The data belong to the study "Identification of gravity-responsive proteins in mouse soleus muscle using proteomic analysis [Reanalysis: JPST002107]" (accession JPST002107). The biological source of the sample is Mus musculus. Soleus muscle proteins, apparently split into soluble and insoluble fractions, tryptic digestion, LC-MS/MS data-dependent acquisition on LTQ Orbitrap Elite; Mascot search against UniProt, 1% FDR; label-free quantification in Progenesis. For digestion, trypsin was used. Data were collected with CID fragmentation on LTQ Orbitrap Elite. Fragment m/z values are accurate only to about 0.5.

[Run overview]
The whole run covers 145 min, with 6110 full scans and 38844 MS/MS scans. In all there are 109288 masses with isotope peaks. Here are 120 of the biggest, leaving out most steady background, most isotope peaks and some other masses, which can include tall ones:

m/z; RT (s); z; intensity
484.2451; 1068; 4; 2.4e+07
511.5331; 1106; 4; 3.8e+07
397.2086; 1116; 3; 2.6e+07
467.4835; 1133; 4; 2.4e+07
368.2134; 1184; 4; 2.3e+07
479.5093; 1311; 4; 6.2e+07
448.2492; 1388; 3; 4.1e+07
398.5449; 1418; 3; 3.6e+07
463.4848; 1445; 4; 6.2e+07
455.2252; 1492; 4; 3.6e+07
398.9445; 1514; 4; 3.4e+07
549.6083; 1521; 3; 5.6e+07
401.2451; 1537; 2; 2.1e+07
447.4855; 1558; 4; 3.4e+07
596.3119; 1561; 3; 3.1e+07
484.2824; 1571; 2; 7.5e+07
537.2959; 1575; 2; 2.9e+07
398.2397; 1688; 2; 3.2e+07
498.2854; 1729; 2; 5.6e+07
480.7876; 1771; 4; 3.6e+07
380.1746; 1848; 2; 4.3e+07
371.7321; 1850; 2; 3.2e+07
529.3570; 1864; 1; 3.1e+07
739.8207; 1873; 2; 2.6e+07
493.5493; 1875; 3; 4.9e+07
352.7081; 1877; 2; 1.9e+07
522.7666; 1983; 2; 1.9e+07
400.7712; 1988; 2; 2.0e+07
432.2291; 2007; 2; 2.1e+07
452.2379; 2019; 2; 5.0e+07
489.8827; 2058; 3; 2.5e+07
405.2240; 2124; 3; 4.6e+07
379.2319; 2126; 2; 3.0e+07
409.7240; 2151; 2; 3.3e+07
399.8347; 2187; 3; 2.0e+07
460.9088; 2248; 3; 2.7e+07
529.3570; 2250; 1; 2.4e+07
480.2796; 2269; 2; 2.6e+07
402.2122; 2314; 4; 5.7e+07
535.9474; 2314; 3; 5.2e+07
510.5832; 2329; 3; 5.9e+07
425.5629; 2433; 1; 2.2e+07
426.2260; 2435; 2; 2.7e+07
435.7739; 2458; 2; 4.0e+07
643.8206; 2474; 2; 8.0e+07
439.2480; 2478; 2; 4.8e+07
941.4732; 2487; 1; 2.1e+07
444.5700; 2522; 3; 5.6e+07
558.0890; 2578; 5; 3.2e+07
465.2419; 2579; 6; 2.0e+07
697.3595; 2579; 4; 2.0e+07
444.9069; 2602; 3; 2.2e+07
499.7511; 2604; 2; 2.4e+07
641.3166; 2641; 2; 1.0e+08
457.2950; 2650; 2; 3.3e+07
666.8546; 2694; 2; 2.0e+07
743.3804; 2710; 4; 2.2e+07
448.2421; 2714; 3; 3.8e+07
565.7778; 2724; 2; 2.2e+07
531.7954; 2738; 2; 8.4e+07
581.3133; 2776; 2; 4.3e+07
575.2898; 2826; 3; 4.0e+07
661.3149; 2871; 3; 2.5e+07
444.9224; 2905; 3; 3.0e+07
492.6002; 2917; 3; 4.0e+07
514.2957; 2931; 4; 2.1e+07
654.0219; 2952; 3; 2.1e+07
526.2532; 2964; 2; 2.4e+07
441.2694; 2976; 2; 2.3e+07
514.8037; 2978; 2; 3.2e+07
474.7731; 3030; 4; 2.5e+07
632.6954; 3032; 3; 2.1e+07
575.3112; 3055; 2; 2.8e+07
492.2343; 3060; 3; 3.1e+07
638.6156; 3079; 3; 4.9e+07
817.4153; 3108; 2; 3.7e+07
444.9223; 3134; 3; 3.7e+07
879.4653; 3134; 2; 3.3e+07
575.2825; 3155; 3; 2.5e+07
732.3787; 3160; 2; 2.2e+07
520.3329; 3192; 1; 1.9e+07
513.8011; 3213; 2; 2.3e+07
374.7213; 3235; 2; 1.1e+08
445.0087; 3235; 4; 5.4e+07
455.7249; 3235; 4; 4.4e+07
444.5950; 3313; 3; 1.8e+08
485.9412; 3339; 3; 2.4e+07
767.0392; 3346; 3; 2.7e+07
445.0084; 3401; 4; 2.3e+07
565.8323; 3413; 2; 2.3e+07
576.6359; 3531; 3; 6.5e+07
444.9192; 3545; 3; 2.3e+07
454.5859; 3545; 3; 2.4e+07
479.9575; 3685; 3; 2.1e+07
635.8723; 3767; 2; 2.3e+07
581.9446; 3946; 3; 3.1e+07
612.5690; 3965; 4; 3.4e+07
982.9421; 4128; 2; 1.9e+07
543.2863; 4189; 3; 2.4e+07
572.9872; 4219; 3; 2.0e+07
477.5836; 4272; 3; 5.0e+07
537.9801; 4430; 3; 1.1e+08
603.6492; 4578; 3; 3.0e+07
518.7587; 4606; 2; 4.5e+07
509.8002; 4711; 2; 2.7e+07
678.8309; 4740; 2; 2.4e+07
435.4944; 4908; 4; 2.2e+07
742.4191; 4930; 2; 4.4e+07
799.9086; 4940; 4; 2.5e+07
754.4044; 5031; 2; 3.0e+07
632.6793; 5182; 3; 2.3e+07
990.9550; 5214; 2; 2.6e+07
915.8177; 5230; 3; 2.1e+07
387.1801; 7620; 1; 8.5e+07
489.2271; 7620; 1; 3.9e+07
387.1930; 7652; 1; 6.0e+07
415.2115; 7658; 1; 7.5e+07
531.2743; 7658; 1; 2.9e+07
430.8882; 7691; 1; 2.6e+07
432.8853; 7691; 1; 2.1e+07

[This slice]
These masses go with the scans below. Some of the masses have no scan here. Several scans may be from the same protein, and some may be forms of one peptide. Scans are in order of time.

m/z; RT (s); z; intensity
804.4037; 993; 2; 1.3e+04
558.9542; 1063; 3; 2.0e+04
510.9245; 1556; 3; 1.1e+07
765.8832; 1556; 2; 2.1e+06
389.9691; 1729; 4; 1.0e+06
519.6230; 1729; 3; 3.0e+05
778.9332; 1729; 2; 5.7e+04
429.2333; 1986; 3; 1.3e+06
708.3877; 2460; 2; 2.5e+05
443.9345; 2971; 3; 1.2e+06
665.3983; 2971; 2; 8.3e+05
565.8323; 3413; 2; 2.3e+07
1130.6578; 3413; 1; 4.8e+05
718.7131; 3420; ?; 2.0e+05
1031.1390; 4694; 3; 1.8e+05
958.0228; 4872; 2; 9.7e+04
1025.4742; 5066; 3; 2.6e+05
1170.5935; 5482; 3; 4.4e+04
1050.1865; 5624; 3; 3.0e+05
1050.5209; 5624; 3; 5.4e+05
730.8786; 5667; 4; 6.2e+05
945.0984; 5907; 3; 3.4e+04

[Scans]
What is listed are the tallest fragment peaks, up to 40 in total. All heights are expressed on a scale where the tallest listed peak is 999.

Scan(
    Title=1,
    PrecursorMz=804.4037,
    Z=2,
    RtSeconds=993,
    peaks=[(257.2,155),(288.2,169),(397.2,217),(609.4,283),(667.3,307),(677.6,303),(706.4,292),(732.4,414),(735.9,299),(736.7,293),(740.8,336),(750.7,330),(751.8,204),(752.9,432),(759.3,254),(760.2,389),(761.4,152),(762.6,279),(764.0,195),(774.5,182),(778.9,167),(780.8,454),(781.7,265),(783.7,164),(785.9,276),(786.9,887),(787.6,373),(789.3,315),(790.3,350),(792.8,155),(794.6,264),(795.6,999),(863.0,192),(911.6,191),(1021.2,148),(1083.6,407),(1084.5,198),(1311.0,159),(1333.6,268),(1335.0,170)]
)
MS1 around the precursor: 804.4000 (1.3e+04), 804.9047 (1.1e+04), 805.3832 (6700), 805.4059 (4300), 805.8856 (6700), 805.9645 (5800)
Interpretation: HC(+57.02)VKGVTEAHVDQK
Match probability: 99%
From: Glutamine amidotransferase-like class 1 domain-containing protein 3, mitochondrial (Gatd3, Q9D172)
Ions assigned: precursor-H2O++ at 795.6 | y10 at 1083.6 | b12++ at 667.3 | y13++ at 735.9 | y5-NH3 at 609.4 | b12 at 1333.6 | b3 at 397.2 | y10 13C at 1084.5 | b8 at 911.6 | y12 at 1311.0 | y2-H2O at 257.2

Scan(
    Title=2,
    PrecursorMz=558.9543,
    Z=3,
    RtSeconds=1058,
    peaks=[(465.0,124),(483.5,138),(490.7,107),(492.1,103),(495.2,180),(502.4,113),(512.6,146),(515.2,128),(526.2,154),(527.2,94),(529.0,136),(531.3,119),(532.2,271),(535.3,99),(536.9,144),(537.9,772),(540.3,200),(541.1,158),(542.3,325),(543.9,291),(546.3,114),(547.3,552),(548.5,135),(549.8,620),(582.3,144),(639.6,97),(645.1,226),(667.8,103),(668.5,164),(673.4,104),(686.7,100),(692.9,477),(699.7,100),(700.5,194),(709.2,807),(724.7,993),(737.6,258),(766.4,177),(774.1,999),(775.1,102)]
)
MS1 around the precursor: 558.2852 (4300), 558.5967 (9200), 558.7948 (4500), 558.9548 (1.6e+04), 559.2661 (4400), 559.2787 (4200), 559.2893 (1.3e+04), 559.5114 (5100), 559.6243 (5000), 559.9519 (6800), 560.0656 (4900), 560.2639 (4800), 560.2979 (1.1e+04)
Interpretation: KVLGNPSNEEM(+15.99)NAKK
Match probability: 99%
From: Myosin light chain 1/3, skeletal muscle isoform (Myl1, P05977)
Ions assigned: y14++ at 774.1 | y13++ at 724.7 | y10++ at 582.3 | y12++ at 667.8 | y11++ at 639.6

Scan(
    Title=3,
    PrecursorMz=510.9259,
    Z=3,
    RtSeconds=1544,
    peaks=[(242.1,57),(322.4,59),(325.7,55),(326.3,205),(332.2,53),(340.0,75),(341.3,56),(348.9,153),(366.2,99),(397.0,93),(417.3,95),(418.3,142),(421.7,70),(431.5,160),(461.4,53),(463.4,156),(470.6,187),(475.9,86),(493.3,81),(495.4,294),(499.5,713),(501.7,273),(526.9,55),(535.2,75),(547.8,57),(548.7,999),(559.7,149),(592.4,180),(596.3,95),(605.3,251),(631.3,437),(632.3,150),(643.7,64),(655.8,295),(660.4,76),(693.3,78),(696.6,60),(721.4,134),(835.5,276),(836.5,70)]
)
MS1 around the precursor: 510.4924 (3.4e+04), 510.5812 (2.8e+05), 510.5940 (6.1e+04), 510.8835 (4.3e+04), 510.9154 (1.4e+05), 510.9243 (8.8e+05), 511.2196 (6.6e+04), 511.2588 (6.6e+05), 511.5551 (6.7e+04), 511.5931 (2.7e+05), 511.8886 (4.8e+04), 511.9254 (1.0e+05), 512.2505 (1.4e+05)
Interpretation: KVLGNPSNEEMNAK
Match probability: 99%
From: Myosin light chain 1/3, skeletal muscle isoform (Myl1, P05977)
Ions assigned: b5-NH3 at 495.4 | y7 at 835.5 | b9++ at 470.6 | y5 at 592.4 | y4 at 463.4 | b7++ at 348.9 | y7++ at 418.3 | y6 at 721.4 | y11++ at 596.3 | b8-H2O++ at 397.0 | b10++ at 535.2 | y7 13C at 836.5 | b7 at 696.6 | b3 at 341.3 | y3 at 332.2

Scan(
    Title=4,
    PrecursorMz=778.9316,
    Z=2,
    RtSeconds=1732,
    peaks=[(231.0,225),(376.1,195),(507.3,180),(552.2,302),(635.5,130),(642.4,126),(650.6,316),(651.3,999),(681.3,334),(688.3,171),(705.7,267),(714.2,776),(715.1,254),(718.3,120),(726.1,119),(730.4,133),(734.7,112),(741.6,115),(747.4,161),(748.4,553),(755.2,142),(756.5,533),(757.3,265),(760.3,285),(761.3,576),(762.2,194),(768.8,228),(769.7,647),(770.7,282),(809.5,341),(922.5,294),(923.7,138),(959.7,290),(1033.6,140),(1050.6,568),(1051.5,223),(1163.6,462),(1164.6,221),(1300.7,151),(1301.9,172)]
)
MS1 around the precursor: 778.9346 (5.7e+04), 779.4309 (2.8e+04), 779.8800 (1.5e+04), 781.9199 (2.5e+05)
Interpretation: AGKHLQLKETFER
Match probability: 99%
From: Myosin-binding protein C, slow-type (Mybpc1, A0A571BEN1)
Ions assigned: y10++ at 651.3 | precursor-H2O++ at 769.7 | y8 at 1050.6 | b7 at 748.4 | y9 at 1163.6 | y6 at 809.5 | y5 at 681.3 | y4 at 552.2 | y7 at 922.5 | y8 13C at 1051.5 | y9 13C at 1164.6 | b4-H2O at 376.1 | b5 at 507.3 | y10 at 1300.7 | y8-NH3 at 1033.6 | y7 13C at 923.7 | b7-H2O at 730.4 | b6 at 635.5

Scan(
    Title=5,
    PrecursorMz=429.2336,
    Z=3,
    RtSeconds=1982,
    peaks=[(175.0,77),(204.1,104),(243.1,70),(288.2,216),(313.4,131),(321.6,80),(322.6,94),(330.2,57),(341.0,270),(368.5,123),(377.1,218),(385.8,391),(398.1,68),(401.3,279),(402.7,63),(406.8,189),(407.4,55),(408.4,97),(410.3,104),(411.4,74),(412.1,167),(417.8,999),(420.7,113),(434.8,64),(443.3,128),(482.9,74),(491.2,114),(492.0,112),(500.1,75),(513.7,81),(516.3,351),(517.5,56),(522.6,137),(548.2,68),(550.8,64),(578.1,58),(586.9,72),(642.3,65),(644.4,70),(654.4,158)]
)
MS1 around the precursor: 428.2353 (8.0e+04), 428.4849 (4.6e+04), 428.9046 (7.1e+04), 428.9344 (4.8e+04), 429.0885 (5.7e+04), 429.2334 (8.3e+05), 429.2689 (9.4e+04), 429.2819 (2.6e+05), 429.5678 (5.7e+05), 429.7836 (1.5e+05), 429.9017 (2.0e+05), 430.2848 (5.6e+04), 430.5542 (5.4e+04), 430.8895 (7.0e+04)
Interpretation: ELQRENDLLR
Match probability: 99%
From: ERC protein 2 (Erc2, Q6PH08)
Ions assigned: b6++ at 385.8 | y4 at 516.3 | y3 at 401.3 | y2 at 288.2 | y8++ at 522.6 | b7++ at 443.3 | y1 at 175.0 | b2 at 243.1 | y4 13C at 517.5

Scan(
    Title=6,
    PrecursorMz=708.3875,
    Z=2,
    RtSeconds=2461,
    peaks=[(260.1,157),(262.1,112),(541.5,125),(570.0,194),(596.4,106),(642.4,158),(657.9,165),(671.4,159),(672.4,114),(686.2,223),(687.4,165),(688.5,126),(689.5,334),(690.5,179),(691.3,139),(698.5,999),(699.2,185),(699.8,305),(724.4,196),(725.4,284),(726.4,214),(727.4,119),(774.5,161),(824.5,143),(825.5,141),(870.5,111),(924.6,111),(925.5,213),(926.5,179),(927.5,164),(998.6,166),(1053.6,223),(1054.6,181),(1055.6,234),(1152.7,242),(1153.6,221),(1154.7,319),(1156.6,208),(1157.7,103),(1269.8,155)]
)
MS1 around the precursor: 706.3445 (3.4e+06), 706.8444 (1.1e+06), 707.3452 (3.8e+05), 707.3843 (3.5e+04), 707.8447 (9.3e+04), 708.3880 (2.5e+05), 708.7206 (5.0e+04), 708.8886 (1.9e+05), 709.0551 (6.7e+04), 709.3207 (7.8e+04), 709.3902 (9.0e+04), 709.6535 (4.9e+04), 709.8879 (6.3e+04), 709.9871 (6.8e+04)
Interpretation: (+57.02)-ISVREPMQTGIK
Match probability: 30%
Other candidates: ISVRE(+57.02)PMQTGIK 5%; none of these 65%
From: ATP synthase F(1) complex subunit alpha, mitochondrial (Atp5f1a, Q03265), if the peptide is right
Ions assigned (best match): precursor-H2O++ at 699.8 | b10 at 1156.6 | b8 at 998.6 | y7 at 774.5 | b5 at 642.4 | y2 at 260.1 | b11 at 1269.8 | b7 at 870.5 | b10 13C at 1157.7

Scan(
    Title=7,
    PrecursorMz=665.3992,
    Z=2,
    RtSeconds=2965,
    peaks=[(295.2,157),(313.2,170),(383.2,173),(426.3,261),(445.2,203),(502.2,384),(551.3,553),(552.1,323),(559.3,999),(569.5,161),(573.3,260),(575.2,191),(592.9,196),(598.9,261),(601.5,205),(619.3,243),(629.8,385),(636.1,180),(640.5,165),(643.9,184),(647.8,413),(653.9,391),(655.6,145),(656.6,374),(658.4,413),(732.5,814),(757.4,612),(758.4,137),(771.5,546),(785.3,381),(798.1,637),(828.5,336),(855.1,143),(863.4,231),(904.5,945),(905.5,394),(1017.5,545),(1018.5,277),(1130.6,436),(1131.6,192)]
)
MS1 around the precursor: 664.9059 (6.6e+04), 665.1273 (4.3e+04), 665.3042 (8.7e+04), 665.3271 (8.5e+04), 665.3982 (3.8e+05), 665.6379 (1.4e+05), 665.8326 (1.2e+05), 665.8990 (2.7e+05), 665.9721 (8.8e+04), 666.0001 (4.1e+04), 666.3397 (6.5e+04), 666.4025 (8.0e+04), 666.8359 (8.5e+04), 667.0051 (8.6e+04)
Interpretation: AKIIFVVGGPGSGK
Match probability: 99%
From: Adenylate kinase isoenzyme 1 (Ak1, Q9R0Y5)
Ions assigned: y7 at 559.3 | y10 at 904.5 | y9 at 757.4 | b7 at 771.5 | y11 at 1017.5 | y12 at 1130.6 | y8 at 658.4 | y10 13C at 905.5 | y13++ at 629.8 | y6 at 502.2 | precursor-H2O++ at 656.6 | b8 at 828.5 | y11 13C at 1018.5 | b4 at 426.3 | b5 at 573.3 | y5 at 445.2 | y12 13C at 1131.6 | b3 at 313.2 | b3-H2O at 295.2 | y9 13C at 758.4

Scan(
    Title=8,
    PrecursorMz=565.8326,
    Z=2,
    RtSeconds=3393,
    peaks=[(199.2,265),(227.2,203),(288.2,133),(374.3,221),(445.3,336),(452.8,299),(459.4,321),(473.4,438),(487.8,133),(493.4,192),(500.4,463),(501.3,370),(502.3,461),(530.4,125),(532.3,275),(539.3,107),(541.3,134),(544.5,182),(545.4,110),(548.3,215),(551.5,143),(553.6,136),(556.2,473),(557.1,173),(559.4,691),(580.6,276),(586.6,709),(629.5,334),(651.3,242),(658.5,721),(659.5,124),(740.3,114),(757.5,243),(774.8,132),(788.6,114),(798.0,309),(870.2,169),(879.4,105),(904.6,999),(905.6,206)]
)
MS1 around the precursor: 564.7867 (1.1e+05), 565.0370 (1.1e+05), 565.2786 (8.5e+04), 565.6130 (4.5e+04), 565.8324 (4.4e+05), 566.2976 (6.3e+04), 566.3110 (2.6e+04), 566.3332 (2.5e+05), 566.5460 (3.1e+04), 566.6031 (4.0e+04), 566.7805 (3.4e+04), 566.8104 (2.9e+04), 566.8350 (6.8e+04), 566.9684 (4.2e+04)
Against scan 7, this peptide measures about 199.13 Da lighter. Shared peaks include scan 7's y5, y6, y7, y8, y9 and y10. Shifted by that mass: that scan's b4 to 227.2 (b2 here), b5 to 374.3 (b3 here), b8 to 629.5 (b6 here).
Interpretation: IIFVVGGPGSGK
Match probability: 99%
From: Adenylate kinase isoenzyme 1 (Ak1, Q9R0Y5)
Ions assigned: y10 at 904.6 | y8 at 658.5 | y7 at 559.4 | y6 at 502.3 | b4 at 473.4 | y5 at 445.3 | b6 at 629.5 | y10++ at 452.8 | a2 at 199.2 | y9 at 757.5 | b3 at 374.3 | y10 13C at 905.6 | b2 at 227.2 | a5 at 544.5 | y7-H2O at 541.3 | y8 13C at 659.5

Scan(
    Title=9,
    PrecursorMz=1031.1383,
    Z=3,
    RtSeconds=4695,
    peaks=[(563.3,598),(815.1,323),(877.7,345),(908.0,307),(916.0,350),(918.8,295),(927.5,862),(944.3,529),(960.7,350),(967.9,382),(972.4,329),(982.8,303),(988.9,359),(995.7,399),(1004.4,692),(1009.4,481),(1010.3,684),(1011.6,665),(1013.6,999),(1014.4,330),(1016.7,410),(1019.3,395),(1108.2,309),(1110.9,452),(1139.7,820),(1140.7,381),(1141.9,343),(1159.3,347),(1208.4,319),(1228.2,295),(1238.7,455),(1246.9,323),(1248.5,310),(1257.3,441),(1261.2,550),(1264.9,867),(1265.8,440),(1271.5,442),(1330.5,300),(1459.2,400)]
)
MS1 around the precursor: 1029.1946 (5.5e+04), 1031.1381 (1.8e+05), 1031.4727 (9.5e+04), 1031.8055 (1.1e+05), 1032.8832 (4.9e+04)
Interpretation: LKEAQN(+0.98)TC(+57.02)AMLTTFNEVDM(+15.99)SNIQEMR
Match probability: 30%
Other candidates: LKEAQNTC(+57.02)AMLTTFNEVDM(+15.99)SNIQEMR with an M+1 precursor 30%; LKEAQ(+0.98)NTC(+57.02)AMLTTFNEVDM(+15.99)SNIQEMR 20%; none of these 20%
From: Dihydrolipoyllysine-residue succinyltransferase component of 2-oxoglutarate dehydrogenase complex, mitochondrial (Dlst, Q9D2G2), if the peptide is right
Ions assigned (best match): b16++ at 927.5 | y9 at 1139.7 | y4 at 563.3 | y10 at 1238.7 | b25++ at 1459.2 | y9 13C at 1140.7 | y15++ at 916.0 | y7 at 877.7 | y16++ at 972.4 | y13++ at 815.1 | b19++ at 1108.2 | b16-H2O++ at 918.8

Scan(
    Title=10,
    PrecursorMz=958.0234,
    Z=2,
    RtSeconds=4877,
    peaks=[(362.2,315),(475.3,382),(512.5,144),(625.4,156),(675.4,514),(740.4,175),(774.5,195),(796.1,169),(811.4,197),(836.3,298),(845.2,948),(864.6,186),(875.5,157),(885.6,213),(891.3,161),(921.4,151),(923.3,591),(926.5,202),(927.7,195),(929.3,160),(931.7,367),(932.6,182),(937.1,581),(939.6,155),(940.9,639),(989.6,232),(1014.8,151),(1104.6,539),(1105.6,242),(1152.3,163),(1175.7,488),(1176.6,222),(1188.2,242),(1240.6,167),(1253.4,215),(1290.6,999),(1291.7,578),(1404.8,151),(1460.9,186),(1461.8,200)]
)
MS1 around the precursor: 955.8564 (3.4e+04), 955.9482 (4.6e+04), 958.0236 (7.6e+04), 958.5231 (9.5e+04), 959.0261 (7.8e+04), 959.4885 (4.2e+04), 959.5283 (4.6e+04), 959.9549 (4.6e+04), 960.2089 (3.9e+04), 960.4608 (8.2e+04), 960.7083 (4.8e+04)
Interpretation: IILDGLDADNTVTVIAGSK
Match probability: 99%
From: Myosin-binding protein C, slow-type (Mybpc1, A0A571BEN1)
Ions assigned: y13 at 1290.6 | y17++ at 845.2 | y13 13C at 1291.7 | y11 at 1104.6 | y7 at 675.4 | y12 at 1175.7 | y5 at 475.3 | y4 at 362.2 | y11 13C at 1105.6 | y10 at 989.6 | y12 13C at 1176.6 | b9 at 926.5 | y15 13C at 1461.8 | b8 at 811.4 | y8 at 774.5 | y15 at 1460.9 | b7 at 740.4 | b12 at 1240.6 | y9 at 875.5 | b6 at 625.4 | b5 at 512.5

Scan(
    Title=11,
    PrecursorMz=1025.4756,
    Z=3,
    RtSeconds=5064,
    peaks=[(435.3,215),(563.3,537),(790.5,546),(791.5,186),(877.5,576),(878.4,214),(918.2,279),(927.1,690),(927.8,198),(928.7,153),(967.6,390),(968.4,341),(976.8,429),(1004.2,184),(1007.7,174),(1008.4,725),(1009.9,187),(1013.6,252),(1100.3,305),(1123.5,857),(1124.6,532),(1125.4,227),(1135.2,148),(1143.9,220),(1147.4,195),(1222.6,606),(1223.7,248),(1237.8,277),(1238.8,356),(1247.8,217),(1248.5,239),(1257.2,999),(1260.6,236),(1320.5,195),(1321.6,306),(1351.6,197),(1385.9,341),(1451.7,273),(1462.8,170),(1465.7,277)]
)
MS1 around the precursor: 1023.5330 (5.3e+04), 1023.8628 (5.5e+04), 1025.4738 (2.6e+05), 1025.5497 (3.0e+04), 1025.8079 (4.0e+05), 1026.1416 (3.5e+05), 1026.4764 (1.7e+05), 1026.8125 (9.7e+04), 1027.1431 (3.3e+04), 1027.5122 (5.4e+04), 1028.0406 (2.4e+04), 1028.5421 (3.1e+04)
Interpretation: LKEAQNTC(+57.02)AMLTTFNEVDMSNIQEMR
Match probability: 90%
From: Dihydrolipoyllysine-residue succinyltransferase component of 2-oxoglutarate dehydrogenase complex, mitochondrial (Dlst, Q9D2G2)
Ions assigned: y9 at 1123.5 | y8 at 1008.4 | b16++ at 927.1 | y10 at 1222.6 | y7 at 877.5 | y6 at 790.5 | y4 at 563.3 | y9 13C at 1124.6 | b17++ at 976.8 | b17-H2O++ at 967.6 | y12 at 1465.7 | y10 13C at 1223.7 | b11 at 1260.6 | b22-H2O++ at 1247.8 | y3 at 435.3 | y7 13C at 878.4 | y11 at 1351.6 | b23++ at 1320.5 | b10 at 1147.4 | y6 13C at 791.5 | b13 at 1462.8

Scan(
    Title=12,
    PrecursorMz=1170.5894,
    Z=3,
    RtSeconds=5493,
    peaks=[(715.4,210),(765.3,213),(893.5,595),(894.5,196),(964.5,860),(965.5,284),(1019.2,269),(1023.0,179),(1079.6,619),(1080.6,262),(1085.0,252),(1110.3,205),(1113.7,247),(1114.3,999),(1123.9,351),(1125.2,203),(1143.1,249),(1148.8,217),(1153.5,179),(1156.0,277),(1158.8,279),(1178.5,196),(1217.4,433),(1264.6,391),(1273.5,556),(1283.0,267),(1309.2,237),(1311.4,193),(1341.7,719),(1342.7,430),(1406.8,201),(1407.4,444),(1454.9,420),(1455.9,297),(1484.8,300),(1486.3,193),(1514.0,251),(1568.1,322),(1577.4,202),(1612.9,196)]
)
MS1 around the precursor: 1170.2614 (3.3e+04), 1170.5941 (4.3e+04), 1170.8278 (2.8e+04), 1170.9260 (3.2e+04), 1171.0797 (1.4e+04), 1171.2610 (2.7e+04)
Interpretation: EVKQGEEFEQKIGQ(+0.98)PTLLLYVDAGAETMTQR
Match probability: 40%
Other candidates: EVKQGEEFEQ(+0.98)KIGQPTLLLYVDAGAETMTQR 30%; EVKQ(+0.98)GEEFEQKIGQPTLLLYVDAGAETMTQR 15%; none of these 15%
From: Adenylate kinase isoenzyme 1 (Ak1, Q9R0Y5), if the peptide is right
Ions assigned (best match): y9 at 964.5 | y12 at 1341.7 | y10 at 1079.6 | y8 at 893.5 | b22++ or y23-H2O++ at 1273.5 | y12 13C at 1342.7 | y13 at 1454.9 | y26++ at 1484.8 | y13 13C at 1455.9 | y9 13C at 965.5 | y10 13C at 1080.6 | b19++ at 1085.0 | b23++ at 1309.2 | y6 at 765.3 | y28++ at 1577.4 | y8 13C at 894.5 | y11 at 1178.5 | y21++ at 1153.5

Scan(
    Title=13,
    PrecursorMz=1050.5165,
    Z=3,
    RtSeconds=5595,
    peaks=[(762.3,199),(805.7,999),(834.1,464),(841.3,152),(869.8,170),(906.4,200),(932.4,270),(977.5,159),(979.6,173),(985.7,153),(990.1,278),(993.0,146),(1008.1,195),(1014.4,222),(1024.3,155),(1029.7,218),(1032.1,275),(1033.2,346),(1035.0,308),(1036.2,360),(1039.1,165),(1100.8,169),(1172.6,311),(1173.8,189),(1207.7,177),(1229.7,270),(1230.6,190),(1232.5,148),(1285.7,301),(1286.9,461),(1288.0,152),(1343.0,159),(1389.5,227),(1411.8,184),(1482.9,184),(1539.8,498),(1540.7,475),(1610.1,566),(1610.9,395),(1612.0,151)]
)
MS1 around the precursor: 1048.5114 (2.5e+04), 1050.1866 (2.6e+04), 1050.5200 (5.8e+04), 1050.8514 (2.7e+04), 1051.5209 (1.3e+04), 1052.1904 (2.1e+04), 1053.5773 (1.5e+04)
Interpretation: YGK(+58.01)DATNVGDEGGFAPNILENNEALELLK
Match probability: 30%
Other candidates: none of these 70%
From: Beta-enolase (Eno3, P21550), if the peptide is right
Ions assigned: y14++ at 805.7 | y14 at 1610.1 | y19++ at 1036.2 | y10 at 1172.6 | y11 at 1285.7 | b26++ at 1389.5 | y10 13C at 1173.8 | y27+++ at 977.5 | y15++ at 841.3 | b23++ at 1232.5

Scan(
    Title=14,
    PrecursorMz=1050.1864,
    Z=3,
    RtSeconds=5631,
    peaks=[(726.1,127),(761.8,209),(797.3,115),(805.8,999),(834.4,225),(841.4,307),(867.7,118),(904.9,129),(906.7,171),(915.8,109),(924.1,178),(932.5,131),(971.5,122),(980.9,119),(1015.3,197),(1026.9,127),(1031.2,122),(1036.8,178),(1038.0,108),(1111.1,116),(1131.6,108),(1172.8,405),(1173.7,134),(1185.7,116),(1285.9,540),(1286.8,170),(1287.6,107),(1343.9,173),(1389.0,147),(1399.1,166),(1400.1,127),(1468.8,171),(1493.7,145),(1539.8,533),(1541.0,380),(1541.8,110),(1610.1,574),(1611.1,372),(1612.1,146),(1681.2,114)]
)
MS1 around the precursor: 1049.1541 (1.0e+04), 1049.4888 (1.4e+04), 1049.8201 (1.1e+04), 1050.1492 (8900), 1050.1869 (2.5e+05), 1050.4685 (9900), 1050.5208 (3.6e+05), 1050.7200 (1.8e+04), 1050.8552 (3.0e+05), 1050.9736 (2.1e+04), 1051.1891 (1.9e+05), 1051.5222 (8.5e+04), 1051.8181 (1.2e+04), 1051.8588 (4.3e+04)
Interpretation: (+57.02)-YGKDATNVGDEGGFAPNILENNEALELLK
Match probability: 20%
Other candidates: YGK(+57.02)DATNVGDEGGFAPNILENNEALELLK 10%; none of these 70%
From: Beta-enolase (Eno3, P21550), if the peptide is right
Ions assigned (best match): y14++ at 805.8 | y14 at 1610.1 | y11 at 1285.9 | b15 at 1539.8 | y10 at 1172.8 | b15 13C at 1541.0 | y14 13C at 1611.1 | y15++ at 841.4 | b8 at 906.7 | b14 at 1468.8 | y11 13C at 1286.8 | y12 at 1399.1 | b26++ at 1389.0 | y10 13C at 1173.7 | b18++ at 932.5 | b14-H2O++ at 726.1 | y12 13C at 1400.1 | y15 at 1681.2

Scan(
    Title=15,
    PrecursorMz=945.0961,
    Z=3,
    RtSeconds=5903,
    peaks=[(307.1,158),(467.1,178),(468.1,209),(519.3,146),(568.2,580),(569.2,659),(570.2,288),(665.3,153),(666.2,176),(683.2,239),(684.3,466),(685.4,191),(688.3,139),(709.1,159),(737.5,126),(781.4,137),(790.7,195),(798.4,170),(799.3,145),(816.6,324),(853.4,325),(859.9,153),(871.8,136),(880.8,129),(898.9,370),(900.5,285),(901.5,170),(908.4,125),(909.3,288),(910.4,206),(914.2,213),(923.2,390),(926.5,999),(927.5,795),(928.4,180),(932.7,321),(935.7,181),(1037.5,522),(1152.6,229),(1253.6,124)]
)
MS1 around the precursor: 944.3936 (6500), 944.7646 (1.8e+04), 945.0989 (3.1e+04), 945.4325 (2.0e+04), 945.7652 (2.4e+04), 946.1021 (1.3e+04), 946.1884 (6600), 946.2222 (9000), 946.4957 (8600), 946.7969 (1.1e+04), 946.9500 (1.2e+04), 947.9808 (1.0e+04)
Interpretation: none found

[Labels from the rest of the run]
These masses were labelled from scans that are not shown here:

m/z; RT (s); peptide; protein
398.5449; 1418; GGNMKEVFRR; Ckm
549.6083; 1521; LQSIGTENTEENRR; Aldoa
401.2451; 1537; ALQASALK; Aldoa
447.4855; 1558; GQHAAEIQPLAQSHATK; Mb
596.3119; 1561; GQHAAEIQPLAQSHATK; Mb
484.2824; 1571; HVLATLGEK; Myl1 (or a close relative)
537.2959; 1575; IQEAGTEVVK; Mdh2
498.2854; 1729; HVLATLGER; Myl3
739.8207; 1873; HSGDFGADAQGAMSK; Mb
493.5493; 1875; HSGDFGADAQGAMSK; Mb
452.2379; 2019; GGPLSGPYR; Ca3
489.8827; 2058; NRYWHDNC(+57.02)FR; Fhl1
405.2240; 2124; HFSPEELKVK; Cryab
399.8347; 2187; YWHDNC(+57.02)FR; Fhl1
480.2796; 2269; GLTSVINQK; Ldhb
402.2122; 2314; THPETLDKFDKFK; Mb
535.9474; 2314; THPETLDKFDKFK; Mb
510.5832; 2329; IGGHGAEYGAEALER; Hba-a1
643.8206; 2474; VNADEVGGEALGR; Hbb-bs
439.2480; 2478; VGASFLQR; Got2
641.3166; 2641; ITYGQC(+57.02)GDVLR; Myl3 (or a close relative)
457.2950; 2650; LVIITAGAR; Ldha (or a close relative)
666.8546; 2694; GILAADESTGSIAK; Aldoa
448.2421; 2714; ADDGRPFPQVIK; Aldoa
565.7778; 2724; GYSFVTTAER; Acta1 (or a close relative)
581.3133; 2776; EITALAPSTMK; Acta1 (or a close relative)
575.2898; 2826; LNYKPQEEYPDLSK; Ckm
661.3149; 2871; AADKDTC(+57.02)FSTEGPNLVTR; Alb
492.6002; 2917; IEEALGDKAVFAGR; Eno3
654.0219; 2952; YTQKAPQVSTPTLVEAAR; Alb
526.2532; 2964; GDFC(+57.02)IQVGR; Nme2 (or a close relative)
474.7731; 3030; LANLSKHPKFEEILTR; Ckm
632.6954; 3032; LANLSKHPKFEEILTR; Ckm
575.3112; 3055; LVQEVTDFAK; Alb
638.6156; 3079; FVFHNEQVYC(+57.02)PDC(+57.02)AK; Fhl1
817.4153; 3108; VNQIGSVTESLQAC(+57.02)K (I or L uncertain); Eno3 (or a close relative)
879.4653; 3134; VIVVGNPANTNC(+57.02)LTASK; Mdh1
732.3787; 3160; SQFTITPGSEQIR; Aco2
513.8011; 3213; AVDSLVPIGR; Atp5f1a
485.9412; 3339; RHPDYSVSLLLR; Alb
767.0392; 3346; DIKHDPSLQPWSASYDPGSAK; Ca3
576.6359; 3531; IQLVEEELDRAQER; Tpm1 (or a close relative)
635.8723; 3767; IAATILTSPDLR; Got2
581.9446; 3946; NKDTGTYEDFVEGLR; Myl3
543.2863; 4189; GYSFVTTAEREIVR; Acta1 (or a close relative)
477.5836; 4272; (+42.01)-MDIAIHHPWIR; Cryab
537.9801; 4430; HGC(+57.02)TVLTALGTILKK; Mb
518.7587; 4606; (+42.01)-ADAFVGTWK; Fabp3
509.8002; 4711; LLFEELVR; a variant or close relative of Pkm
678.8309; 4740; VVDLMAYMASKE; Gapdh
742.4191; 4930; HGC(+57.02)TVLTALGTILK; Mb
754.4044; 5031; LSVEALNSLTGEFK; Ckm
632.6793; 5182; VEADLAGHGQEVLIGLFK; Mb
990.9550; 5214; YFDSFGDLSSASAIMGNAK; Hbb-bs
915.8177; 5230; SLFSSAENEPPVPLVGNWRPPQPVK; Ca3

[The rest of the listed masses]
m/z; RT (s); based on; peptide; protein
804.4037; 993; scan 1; HC(+57.02)VKGVTEAHVDQK; Gatd3
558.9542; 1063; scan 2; KVLGNPSNEEM(+15.99)NAKK; Myl1
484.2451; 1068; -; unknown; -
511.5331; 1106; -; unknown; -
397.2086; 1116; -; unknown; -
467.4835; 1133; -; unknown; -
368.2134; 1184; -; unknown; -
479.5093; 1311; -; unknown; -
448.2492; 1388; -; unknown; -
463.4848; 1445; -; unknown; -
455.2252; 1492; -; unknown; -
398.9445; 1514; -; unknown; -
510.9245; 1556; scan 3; KVLGNPSNEEMNAK; Myl1
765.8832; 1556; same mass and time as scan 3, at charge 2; KVLGNPSNEEMNAK; Myl1
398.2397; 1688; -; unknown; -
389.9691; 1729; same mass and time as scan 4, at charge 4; AGKHLQLKETFER; Mybpc1
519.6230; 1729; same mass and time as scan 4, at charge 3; AGKHLQLKETFER; Mybpc1
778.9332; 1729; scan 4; AGKHLQLKETFER; Mybpc1
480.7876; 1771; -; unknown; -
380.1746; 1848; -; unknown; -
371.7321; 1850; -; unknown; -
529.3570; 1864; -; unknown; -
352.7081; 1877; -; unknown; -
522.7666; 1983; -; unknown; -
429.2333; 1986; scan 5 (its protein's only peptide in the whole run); ELQRENDLLR; Erc2 (rests on one peptide)
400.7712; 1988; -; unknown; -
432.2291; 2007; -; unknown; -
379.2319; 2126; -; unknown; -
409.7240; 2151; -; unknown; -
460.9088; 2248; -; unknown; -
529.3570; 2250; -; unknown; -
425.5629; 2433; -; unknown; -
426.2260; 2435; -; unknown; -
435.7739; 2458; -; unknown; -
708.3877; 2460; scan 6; (+57.02)-ISVREPMQTGIK (only a guess); Atp5f1a, if the peptide is right
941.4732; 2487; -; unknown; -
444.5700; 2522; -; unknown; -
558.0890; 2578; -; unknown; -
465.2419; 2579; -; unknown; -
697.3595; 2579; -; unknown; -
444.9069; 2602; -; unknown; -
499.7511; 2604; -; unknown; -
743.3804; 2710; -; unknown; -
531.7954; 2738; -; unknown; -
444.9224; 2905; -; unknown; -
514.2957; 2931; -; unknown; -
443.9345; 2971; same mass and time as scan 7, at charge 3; AKIIFVVGGPGSGK; Ak1
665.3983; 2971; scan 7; AKIIFVVGGPGSGK; Ak1
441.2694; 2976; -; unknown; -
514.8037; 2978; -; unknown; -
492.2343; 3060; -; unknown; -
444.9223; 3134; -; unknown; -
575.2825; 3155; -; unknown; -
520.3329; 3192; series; probably an ethoxylated polymer, in a series with steps of C2H4O; -
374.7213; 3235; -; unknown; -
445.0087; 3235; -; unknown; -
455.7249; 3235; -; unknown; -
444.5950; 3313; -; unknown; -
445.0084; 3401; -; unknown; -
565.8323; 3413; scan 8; IIFVVGGPGSGK; Ak1
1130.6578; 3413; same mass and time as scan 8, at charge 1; IIFVVGGPGSGK; Ak1
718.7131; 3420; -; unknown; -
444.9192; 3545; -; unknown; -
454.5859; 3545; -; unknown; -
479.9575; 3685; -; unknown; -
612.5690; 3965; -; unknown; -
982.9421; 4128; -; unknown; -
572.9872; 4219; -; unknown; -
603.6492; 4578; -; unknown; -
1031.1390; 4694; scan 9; LKEAQN(+0.98)TC(+57.02)AMLTTFNEVDM(+15.99)SNIQEMR (only a guess); Dlst, if the peptide is right
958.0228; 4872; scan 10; IILDGLDADNTVTVIAGSK; Mybpc1
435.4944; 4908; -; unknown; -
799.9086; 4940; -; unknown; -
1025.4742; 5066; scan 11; LKEAQNTC(+57.02)AMLTTFNEVDMSNIQEMR; Dlst
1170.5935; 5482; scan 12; EVKQGEEFEQKIGQ(+0.98)PTLLLYVDAGAETMTQR (only a guess); Ak1, if the peptide is right
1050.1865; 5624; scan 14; (+57.02)-YGKDATNVGDEGGFAPNILENNEALELLK (only a guess); Eno3, if the peptide is right
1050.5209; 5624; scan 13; YGK(+58.01)DATNVGDEGGFAPNILENNEALELLK (only a guess); Eno3, if the peptide is right
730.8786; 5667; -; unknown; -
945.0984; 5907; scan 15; unknown; -
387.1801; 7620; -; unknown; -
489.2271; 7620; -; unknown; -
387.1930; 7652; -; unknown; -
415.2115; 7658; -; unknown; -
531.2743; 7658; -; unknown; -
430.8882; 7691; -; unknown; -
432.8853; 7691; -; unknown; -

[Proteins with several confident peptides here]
- Scans 2 and 3: 2 peptides of Myosin light chain 1/3, skeletal muscle isoform (Myl1, P05977). These scans cover residues 87-101 of its 188 residues.
- Scans 4 and 10: 2 peptides of Myosin-binding protein C, slow-type (Mybpc1, A0A571BEN1). These scans cover residues 93-105 and 511-529 of its 1139 residues.
- Scans 7 and 8: 2 peptides of Adenylate kinase isoenzyme 1 (Ak1, Q9R0Y5). These scans cover residues 8-21 of its 194 residues. Scan 12 may belong here too.